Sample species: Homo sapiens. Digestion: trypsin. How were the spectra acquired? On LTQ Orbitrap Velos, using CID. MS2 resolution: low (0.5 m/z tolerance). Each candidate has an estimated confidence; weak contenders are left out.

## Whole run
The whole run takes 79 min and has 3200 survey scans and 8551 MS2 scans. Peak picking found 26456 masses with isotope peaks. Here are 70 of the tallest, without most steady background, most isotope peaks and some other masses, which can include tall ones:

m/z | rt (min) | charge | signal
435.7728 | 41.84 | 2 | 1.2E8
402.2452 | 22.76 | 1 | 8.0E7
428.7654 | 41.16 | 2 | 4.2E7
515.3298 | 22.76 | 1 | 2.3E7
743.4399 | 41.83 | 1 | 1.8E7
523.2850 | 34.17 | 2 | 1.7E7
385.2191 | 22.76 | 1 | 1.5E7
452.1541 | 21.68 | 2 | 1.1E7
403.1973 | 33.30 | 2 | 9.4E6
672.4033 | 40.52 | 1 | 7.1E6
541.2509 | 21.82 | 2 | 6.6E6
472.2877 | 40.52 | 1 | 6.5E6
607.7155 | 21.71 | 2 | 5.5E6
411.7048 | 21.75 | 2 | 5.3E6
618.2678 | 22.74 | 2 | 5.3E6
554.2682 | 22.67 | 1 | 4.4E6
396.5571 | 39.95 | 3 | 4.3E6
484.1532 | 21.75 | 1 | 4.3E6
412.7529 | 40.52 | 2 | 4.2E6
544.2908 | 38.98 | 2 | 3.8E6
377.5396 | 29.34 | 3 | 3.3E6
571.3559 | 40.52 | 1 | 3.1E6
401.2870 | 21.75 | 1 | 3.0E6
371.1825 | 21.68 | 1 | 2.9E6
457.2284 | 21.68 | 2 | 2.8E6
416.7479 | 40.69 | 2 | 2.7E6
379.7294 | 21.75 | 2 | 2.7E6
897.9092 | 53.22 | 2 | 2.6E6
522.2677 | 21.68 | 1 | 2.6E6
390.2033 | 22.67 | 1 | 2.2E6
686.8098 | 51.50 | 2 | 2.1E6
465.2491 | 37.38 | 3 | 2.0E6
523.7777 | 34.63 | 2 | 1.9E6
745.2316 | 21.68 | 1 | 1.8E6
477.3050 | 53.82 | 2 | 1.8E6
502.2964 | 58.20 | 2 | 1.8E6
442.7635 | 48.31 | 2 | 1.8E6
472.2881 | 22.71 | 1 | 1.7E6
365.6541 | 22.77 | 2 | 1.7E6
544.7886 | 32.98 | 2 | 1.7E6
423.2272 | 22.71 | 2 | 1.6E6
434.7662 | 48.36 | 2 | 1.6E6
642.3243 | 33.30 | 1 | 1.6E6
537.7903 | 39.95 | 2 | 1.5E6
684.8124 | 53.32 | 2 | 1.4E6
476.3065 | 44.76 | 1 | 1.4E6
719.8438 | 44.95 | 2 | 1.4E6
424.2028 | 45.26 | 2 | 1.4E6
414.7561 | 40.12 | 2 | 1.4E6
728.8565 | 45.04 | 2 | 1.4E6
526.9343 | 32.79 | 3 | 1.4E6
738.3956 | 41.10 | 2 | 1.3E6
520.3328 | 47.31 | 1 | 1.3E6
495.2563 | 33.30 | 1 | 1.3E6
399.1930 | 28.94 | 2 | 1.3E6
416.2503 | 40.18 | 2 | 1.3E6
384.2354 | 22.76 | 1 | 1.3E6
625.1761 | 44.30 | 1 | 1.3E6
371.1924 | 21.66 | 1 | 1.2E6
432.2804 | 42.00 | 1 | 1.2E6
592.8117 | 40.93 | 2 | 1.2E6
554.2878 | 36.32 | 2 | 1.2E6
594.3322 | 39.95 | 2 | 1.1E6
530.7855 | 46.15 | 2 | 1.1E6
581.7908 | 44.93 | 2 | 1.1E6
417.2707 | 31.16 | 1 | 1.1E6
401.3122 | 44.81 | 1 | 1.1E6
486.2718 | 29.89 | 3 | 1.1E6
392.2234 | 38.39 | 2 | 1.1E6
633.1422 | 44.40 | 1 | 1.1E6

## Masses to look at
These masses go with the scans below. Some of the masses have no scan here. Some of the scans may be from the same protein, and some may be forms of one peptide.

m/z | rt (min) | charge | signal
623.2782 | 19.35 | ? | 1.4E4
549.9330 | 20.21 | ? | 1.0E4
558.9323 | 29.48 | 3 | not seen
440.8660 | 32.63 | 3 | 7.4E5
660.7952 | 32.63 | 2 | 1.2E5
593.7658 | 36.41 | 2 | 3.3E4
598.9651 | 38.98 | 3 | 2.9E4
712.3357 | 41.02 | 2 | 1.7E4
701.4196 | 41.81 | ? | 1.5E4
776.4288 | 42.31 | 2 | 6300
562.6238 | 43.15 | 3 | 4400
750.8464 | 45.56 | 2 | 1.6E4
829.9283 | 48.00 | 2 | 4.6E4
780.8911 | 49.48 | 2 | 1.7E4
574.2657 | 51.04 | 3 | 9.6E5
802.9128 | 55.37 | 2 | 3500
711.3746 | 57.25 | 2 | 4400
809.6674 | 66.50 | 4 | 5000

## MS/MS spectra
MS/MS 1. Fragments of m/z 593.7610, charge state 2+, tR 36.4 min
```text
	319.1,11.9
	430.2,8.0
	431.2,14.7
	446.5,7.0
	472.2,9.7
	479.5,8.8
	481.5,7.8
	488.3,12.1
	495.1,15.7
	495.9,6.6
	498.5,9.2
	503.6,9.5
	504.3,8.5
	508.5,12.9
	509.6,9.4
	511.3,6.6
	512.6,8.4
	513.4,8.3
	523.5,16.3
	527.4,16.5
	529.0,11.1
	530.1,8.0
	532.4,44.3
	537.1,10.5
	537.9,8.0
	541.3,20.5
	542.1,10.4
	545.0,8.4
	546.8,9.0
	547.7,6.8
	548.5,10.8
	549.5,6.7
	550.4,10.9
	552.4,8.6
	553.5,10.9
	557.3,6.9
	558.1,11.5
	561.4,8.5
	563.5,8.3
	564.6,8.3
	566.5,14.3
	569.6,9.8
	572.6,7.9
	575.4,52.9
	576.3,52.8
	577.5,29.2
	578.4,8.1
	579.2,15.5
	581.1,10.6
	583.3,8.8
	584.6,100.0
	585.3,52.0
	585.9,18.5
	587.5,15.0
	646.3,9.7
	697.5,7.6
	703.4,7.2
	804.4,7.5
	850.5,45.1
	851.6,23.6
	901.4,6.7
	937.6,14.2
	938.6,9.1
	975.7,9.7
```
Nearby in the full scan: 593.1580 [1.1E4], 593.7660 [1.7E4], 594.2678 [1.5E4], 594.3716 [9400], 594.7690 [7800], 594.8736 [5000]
What it could be:
- GGGGGGFRGFSSGS (prob. 99%)
Peak annotations: y6 541.3, y7 697.5, y9 901.4, y11^2 508.5, y12^2 537.1, b8 646.3, b9 703.4, b10 850.5, b11 937.6, prec-H2O^2 584.6, b10 isotope 851.6, b11 isotope 938.6

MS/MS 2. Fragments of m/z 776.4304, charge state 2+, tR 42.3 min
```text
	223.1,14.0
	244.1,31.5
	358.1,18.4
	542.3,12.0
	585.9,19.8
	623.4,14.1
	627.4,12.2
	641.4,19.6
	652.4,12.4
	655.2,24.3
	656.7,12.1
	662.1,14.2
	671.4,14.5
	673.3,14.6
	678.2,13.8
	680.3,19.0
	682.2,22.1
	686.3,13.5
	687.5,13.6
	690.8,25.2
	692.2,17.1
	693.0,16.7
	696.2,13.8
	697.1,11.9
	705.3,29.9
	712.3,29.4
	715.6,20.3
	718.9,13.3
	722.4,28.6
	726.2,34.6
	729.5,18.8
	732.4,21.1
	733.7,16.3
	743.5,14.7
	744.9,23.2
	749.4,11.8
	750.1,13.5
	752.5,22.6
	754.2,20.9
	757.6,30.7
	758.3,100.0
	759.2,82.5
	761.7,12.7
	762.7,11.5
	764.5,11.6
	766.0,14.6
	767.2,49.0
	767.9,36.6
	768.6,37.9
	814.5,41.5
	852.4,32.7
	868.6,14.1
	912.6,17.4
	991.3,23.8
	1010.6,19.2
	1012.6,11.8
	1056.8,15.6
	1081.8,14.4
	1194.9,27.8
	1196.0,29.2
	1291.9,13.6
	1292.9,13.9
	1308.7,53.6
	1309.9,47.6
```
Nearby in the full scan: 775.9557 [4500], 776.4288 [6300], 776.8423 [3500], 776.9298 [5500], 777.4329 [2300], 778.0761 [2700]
What it could be: unknown

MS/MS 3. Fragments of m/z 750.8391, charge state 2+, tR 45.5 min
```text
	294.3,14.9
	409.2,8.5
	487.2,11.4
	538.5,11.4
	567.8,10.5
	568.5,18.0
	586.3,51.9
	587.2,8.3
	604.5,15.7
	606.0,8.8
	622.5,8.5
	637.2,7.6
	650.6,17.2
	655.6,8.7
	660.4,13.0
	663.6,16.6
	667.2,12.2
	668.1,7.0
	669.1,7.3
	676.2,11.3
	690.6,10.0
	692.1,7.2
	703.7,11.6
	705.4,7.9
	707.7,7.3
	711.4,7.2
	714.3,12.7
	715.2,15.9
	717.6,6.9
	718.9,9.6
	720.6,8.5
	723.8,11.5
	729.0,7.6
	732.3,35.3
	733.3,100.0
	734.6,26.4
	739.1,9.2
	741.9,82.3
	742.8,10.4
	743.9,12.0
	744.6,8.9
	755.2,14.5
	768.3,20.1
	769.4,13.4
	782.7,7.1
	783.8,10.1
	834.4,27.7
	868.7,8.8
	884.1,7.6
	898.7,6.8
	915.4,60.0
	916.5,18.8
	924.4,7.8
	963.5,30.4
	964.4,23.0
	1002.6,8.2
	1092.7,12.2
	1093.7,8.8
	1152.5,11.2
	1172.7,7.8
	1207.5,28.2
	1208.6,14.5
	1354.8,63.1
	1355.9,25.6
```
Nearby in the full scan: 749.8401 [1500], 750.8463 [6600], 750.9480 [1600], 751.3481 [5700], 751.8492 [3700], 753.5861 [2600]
What it could be:
- KAEGTVFTEEDFQ (prob. 99%)
Peak annotations: y2 294.3, y3 409.2, y5 667.2, y6 768.3, y7 915.4, y10 1172.7, b5 487.2, b6 586.3, b7 733.3, b8 834.4, b9 963.5, b11 1207.5, b11^2 604.5, b12 1354.8, a7 705.4, prec-H2O^2 741.9, b6 isotope 587.2, y5 isotope 668.1, y7 isotope 916.5, b9 isotope 964.4, b11 isotope 1208.6, b12 isotope 1355.9

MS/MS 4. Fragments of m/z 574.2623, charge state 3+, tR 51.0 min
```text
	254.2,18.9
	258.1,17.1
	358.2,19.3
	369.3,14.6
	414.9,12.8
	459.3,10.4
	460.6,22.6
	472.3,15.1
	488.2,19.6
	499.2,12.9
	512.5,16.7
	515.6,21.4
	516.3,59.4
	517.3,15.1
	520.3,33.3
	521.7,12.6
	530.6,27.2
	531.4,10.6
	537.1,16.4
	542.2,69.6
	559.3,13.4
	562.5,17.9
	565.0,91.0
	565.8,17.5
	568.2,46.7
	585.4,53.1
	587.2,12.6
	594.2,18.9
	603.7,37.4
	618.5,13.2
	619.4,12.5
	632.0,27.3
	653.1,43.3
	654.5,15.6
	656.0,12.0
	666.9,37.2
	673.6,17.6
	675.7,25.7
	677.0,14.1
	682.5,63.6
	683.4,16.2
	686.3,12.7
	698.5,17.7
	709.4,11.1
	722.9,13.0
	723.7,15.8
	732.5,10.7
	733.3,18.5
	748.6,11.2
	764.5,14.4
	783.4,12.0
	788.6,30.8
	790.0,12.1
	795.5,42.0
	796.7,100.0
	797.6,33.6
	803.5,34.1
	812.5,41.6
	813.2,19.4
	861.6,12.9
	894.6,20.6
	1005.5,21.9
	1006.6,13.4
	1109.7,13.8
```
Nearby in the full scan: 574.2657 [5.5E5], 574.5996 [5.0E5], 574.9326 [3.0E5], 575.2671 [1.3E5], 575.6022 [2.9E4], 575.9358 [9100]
What it could be: none found

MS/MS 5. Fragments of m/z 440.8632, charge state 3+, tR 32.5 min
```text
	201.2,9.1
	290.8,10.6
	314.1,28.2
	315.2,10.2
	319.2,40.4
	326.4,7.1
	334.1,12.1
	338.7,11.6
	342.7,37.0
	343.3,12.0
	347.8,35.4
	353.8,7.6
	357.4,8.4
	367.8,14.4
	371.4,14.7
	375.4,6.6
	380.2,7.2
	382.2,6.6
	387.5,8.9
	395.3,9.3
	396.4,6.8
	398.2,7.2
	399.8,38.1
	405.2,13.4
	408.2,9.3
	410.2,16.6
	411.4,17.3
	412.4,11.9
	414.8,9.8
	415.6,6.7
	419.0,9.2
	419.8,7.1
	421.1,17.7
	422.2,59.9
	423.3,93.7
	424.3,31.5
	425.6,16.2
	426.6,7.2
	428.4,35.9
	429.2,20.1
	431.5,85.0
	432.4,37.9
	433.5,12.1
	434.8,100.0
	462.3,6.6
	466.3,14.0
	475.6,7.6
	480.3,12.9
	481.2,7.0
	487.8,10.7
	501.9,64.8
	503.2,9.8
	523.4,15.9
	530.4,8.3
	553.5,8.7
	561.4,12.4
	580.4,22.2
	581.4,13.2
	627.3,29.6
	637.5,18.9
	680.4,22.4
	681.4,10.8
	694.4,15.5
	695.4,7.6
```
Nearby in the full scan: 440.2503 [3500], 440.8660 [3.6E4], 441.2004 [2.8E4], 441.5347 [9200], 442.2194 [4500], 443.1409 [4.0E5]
What it could be:
- HGGGGGGFGGGGFGSR (prob. 99%)
Peak annotations: y3 319.2, y4 466.3, y5 523.4, y6 580.4, y7 637.5, y8 694.4, y8^2 347.8, b6 423.3, b7 480.3, b8 627.3, b8^2 314.1, b9^2 342.7, b10^2 371.4, b11^2 399.8, b12^2 428.4, b13^2 501.9, b14^2 530.4, b7-H2O 462.3, a6 395.3, b6 isotope 424.3, y8 isotope 695.4

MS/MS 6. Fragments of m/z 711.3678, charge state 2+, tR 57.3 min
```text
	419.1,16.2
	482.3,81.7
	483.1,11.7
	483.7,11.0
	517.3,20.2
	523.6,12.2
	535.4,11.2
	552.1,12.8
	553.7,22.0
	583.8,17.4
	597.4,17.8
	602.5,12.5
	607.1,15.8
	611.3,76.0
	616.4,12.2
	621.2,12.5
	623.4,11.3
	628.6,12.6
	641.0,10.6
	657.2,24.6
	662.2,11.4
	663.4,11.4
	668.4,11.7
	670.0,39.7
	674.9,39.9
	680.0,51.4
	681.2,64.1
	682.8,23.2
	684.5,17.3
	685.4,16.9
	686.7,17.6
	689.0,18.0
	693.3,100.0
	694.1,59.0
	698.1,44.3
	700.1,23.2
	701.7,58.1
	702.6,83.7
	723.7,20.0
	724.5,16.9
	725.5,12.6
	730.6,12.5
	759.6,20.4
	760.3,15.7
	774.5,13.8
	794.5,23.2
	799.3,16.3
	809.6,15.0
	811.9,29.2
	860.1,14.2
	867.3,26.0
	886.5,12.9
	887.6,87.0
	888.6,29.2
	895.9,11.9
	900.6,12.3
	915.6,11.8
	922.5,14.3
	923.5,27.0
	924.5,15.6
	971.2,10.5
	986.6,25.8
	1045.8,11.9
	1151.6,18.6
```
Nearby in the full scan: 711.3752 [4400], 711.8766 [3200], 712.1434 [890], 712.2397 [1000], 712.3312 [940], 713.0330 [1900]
What it could be:
- SNSFVYLEPLPR (prob. 99%)
Peak annotations: y4 482.3, y5 611.3, y7 887.6, y8 986.6, b5 535.4, b4-NH3 419.1, b5-H2O 517.3, b8-H2O 922.5, b8-NH3 923.5, prec-H2O^2 702.6, y7 isotope 888.6, b8-NH3 isotope 924.5

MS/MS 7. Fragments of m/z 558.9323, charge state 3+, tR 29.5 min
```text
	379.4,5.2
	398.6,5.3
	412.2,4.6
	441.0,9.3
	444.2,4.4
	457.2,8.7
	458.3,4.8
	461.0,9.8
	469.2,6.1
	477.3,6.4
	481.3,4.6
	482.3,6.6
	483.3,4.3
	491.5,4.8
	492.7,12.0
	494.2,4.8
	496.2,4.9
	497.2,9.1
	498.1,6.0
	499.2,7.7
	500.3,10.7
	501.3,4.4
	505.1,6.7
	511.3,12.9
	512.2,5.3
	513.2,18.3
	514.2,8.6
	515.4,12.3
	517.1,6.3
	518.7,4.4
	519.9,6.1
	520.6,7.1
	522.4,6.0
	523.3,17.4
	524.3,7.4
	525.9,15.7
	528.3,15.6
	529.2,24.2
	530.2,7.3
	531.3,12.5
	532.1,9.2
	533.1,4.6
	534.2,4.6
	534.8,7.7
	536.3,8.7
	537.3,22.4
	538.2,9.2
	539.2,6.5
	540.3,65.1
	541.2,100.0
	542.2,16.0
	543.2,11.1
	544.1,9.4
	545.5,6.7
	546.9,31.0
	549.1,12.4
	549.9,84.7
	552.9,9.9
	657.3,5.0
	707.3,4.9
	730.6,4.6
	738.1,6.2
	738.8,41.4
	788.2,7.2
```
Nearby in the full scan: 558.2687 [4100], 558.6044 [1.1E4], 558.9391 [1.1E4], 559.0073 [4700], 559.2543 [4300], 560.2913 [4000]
What it could be: no peptide assigned

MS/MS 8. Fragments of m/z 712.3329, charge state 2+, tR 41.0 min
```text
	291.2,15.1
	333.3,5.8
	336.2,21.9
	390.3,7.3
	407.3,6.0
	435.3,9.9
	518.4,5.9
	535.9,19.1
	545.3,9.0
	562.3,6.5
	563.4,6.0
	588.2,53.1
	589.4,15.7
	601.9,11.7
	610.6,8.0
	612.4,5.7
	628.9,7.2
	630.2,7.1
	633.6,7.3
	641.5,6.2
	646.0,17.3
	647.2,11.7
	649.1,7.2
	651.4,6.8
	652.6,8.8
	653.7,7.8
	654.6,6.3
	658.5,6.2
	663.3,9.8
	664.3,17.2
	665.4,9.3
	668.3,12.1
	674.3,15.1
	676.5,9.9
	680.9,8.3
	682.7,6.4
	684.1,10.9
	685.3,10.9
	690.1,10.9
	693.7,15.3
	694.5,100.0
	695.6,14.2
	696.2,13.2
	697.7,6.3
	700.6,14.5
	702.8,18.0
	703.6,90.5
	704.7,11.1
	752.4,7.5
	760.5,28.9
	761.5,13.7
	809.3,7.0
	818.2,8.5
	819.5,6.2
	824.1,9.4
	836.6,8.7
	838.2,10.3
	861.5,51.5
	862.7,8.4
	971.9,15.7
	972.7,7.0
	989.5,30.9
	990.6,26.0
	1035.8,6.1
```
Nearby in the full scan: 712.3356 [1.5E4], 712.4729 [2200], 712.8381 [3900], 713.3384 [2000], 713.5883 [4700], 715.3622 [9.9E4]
What it could be:
- GFMVQTGDPTGTGR (prob. 99%)
Peak annotations: y3 333.3, y4 390.3, y6 588.2, y8 760.5, y9 861.5, y10 989.5, y12^2 610.6, y13^2 684.1, b3 336.2, b4 435.3, b6 664.3, b8 836.6, b5-H2O 545.3, b8-NH3 819.5, a4 407.3, y6 isotope 589.4, b6 isotope 665.4, y8 isotope 761.5, y9 isotope 862.7

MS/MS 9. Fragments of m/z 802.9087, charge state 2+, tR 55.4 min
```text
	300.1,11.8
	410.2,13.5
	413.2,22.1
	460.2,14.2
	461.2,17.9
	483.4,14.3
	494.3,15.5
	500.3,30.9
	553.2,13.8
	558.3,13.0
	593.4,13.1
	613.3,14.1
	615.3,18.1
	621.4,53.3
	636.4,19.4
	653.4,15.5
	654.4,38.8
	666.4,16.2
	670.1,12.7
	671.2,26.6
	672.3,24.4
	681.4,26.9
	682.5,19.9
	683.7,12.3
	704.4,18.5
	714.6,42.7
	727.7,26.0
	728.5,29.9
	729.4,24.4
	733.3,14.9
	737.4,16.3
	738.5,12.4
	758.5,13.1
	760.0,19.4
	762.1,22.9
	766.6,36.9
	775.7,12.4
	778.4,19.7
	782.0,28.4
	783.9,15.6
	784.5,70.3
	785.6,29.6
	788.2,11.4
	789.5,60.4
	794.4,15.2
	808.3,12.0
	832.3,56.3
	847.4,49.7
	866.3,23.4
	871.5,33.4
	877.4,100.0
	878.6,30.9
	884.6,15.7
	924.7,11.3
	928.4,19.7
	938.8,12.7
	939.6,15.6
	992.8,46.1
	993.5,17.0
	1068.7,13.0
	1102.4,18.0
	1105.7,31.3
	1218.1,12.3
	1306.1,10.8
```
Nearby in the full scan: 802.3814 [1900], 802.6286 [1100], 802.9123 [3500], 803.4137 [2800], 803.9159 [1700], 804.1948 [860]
What it could be:
- AVEAELDPVEYTLR (prob. 65%)
Peak annotations: y5 681.4, y7 877.4, y8 992.8, y9 1105.7, y11^2 653.4, b5 500.3, b6 613.3, b7 728.5, y7 isotope 878.6

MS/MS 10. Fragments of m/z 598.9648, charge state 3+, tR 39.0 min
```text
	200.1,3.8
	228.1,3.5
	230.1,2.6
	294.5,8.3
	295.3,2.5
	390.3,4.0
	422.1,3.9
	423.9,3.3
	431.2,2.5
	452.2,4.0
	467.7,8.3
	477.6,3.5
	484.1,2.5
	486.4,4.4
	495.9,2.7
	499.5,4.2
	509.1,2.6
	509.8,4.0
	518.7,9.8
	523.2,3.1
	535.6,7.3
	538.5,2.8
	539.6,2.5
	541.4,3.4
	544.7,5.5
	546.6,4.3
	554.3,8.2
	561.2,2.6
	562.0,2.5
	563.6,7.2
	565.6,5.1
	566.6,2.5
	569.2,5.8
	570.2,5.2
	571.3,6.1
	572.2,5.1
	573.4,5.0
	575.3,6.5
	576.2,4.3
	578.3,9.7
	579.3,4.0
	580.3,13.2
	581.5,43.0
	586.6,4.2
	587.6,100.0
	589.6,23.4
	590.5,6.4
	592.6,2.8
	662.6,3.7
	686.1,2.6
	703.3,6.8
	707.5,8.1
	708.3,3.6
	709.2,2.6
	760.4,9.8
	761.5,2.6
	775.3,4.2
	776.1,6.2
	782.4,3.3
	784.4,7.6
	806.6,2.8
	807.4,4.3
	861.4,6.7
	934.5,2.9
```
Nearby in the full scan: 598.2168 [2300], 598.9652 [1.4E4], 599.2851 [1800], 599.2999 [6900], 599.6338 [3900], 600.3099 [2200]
Relative to scan 8, this peptide measures about 371.22 Da heavier. Recurring here: that scan's y4, y8 and y9. Moved by the same mass: scan 8's b3 to 707.5 (b6 here).
What it could be:
- NIKGFM[Oxidation]VQTGDPTGTGR (prob. 99%)
Peak annotations: y4 390.3, y6^2 294.5, y8 760.4, y9 861.4, y15^2 784.4, b2 228.1, b6 707.5, b8 934.5, b8^2 467.7, b9^2 518.7, a2 200.1, b6 isotope 708.3, y8 isotope 761.5

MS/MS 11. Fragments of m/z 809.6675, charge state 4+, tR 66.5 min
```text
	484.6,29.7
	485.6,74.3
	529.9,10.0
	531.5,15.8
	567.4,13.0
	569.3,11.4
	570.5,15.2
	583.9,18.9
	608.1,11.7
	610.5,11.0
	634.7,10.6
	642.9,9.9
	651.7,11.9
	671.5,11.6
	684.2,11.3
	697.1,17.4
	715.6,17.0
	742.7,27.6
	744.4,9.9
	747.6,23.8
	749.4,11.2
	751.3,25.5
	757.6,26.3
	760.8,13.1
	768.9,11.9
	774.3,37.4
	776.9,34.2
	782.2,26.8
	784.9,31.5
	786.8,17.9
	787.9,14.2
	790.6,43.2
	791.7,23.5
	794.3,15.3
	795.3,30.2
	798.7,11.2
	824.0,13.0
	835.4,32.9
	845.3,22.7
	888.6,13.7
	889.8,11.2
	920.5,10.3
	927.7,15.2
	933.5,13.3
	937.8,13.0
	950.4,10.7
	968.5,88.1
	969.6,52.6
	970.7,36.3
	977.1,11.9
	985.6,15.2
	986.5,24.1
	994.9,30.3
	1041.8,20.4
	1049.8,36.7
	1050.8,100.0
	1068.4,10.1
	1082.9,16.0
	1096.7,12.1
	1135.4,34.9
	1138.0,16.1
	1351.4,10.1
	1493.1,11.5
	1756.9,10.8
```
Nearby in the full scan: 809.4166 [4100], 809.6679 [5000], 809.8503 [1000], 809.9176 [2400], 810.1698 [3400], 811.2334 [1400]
What it could be:
- APSAEVEM[Oxidation]TAYVILAHVTAQPAPNPEDLKR selected as M+1 (prob. 50%)
- APSAEVEM[Oxidation]TAYVILAHVTAQPAPN[Deamidated]PEDLKR (prob. 20%)
Peak annotations under the best match: y4 531.5, y6 757.6, y8 968.5, y18^2 985.6, b7 684.2, b15^2 782.2, b20^2 1049.8, b18^2 or y8-H2O 950.4, y8 isotope 969.6

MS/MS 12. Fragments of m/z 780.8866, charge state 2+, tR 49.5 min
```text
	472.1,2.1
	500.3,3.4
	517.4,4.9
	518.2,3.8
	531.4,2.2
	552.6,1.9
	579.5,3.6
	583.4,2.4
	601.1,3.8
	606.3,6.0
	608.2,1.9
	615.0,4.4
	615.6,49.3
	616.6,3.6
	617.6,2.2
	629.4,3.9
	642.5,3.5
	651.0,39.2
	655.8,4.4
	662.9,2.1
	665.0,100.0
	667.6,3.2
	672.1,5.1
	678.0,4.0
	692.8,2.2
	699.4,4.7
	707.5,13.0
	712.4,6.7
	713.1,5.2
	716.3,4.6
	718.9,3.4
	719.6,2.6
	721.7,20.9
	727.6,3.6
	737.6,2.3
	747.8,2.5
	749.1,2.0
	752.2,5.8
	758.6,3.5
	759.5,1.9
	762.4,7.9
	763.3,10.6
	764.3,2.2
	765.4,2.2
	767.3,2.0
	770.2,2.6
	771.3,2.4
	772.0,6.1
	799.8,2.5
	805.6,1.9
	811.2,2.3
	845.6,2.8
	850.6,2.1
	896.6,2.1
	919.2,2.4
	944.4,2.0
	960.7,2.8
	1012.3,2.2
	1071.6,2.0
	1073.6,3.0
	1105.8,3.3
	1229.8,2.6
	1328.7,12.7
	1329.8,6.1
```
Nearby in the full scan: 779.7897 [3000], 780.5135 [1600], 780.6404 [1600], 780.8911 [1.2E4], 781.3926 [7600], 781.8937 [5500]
What it could be:
- AGELTEDEVERVIT (prob. 99%)
Peak annotations: b5 472.1, b6 601.1, b9 944.4, b10 1073.6, b11^2 615.6, b12 1328.7, b12^2 665.0, b13^2 721.7, y9-H2O 1071.6, b6-H2O 583.4, b12 isotope 1329.8

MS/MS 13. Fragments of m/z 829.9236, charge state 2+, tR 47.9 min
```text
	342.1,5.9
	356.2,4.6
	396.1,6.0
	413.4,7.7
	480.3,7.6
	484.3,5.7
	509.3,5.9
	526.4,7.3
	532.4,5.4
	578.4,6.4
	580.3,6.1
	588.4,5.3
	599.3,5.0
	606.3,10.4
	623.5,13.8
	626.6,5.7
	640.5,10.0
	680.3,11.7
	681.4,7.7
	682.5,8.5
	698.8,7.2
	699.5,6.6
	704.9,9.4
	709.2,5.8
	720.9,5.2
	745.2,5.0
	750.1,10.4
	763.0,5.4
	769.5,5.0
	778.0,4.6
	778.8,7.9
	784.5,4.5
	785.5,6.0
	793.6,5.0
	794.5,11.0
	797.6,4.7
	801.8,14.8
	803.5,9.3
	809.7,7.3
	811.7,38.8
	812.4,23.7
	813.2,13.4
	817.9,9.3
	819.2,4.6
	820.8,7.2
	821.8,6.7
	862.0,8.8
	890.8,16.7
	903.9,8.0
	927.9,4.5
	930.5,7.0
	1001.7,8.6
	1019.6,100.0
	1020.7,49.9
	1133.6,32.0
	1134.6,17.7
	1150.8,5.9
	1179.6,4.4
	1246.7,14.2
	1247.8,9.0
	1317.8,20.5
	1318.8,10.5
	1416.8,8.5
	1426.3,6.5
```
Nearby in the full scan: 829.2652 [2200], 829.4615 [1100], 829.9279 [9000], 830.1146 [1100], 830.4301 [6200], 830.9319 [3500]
What it could be:
- NQVALNPQNTVFDAK (prob. 99%)
Peak annotations: y4 480.3, y6 680.3, y7 794.5, y9 1019.6, y10 1133.6, y11 1246.7, y12 1317.8, y13 1416.8, b3 342.1, b4 413.4, b5 526.4, b6 640.5, b11 1179.6, b4-NH3 396.1, b5-NH3 509.3, b6-NH3 623.5, y9 isotope 1020.7, y10 isotope 1134.6, y11 isotope 1247.8, y12 isotope 1318.8

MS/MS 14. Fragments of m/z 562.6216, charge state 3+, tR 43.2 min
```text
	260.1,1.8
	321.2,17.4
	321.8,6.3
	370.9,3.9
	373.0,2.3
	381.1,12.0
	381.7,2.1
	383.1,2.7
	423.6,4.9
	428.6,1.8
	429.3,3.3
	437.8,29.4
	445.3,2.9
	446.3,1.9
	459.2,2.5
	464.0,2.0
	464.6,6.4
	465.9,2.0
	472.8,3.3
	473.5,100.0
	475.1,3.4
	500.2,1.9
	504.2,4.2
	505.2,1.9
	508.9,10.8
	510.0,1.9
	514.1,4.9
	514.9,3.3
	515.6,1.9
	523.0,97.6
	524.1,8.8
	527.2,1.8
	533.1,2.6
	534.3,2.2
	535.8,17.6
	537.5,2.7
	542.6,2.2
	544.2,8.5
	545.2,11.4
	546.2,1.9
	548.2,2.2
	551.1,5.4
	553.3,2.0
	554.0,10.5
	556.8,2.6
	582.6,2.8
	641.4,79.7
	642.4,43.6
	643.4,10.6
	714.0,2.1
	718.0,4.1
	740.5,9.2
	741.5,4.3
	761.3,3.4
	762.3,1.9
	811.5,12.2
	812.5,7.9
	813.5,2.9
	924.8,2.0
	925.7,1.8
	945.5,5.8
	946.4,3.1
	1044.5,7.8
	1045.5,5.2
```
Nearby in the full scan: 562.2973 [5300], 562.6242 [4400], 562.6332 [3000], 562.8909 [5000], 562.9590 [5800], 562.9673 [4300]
What it could be:
- NHDHQEIAVPVAN[Deamidated]LK (prob. 65%)
- NHDHQ[Deamidated]EIAVPVANLK (prob. 15%)
- N[Deamidated]HDHQEIAVPVANLK (prob. 5%)
Same sequence; the site is what is uncertain.
Peak annotations under the best match: y5 545.2, y6 642.4, y6^2 321.8, y13^2 718.0, b4 504.2, b6 761.3, b6^2 381.1, b7^2 437.8, b8 945.5, b8^2 473.5, b9 1044.5, b9^2 523.0, b13^2 714.0, b4 isotope 505.2, y5 isotope 546.2, y6 isotope 643.4, b6 isotope 762.3, b8 isotope 946.4, b9 isotope 1045.5

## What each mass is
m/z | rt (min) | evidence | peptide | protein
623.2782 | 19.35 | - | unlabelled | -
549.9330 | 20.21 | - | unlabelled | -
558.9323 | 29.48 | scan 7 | unlabelled | -
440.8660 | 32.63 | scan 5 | HGGGGGGFGGGGFGSR | KRT2 (or a close relative), a contaminant
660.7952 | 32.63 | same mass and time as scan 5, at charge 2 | HGGGGGGFGGGGFGSR | KRT2 (or a close relative), a contaminant
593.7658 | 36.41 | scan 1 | GGGGGGFRGFSSGS | KRT2 (or a close relative), a contaminant
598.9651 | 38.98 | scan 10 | NIKGFM[Oxidation]VQTGDPTGTGR | PPIL3
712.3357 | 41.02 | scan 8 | GFMVQTGDPTGTGR | PPIL3
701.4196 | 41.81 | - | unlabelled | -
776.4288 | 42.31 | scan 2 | unlabelled | -
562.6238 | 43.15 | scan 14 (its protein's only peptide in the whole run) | NHDHQEIAVPVAN[Deamidated]LK (site uncertain) | NPM3 (rests on one peptide)
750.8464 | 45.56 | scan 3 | KAEGTVFTEEDFQ | RPS19BP1
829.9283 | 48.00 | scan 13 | NQVALNPQNTVFDAK | HSPA1A
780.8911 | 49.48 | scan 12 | AGELTEDEVERVIT | RPS18
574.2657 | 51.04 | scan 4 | unlabelled | -
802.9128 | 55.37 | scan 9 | AVEAELDPVEYTLR (uncertain) | POP7, if the peptide is right
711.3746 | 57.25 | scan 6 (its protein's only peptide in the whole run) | SNSFVYLEPLPR | A2M of Bos taurus, a contaminant (rests on one peptide)
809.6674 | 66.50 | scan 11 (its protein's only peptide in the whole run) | APSAEVEM[Oxidation]TAYVILAHVTAQPAPNPEDLKR selected as M+1 (only a guess) | A2M of Bos taurus, a contaminant, if the peptide is right (rests on one peptide)

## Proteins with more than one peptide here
- Scans 1 and 5: 2 peptides of Keratin, type II cytoskeletal 2 epidermal (KRT2, P35908), a common contaminant. These scans cover residues 13-26 and 46-61 of its 639 residues.
- Scans 8 and 10: 2 peptides of Peptidyl-prolyl cis-trans isomerase-like 3 (PPIL3, Q9H2H8). These scans cover residues 45-61 of its 161 residues.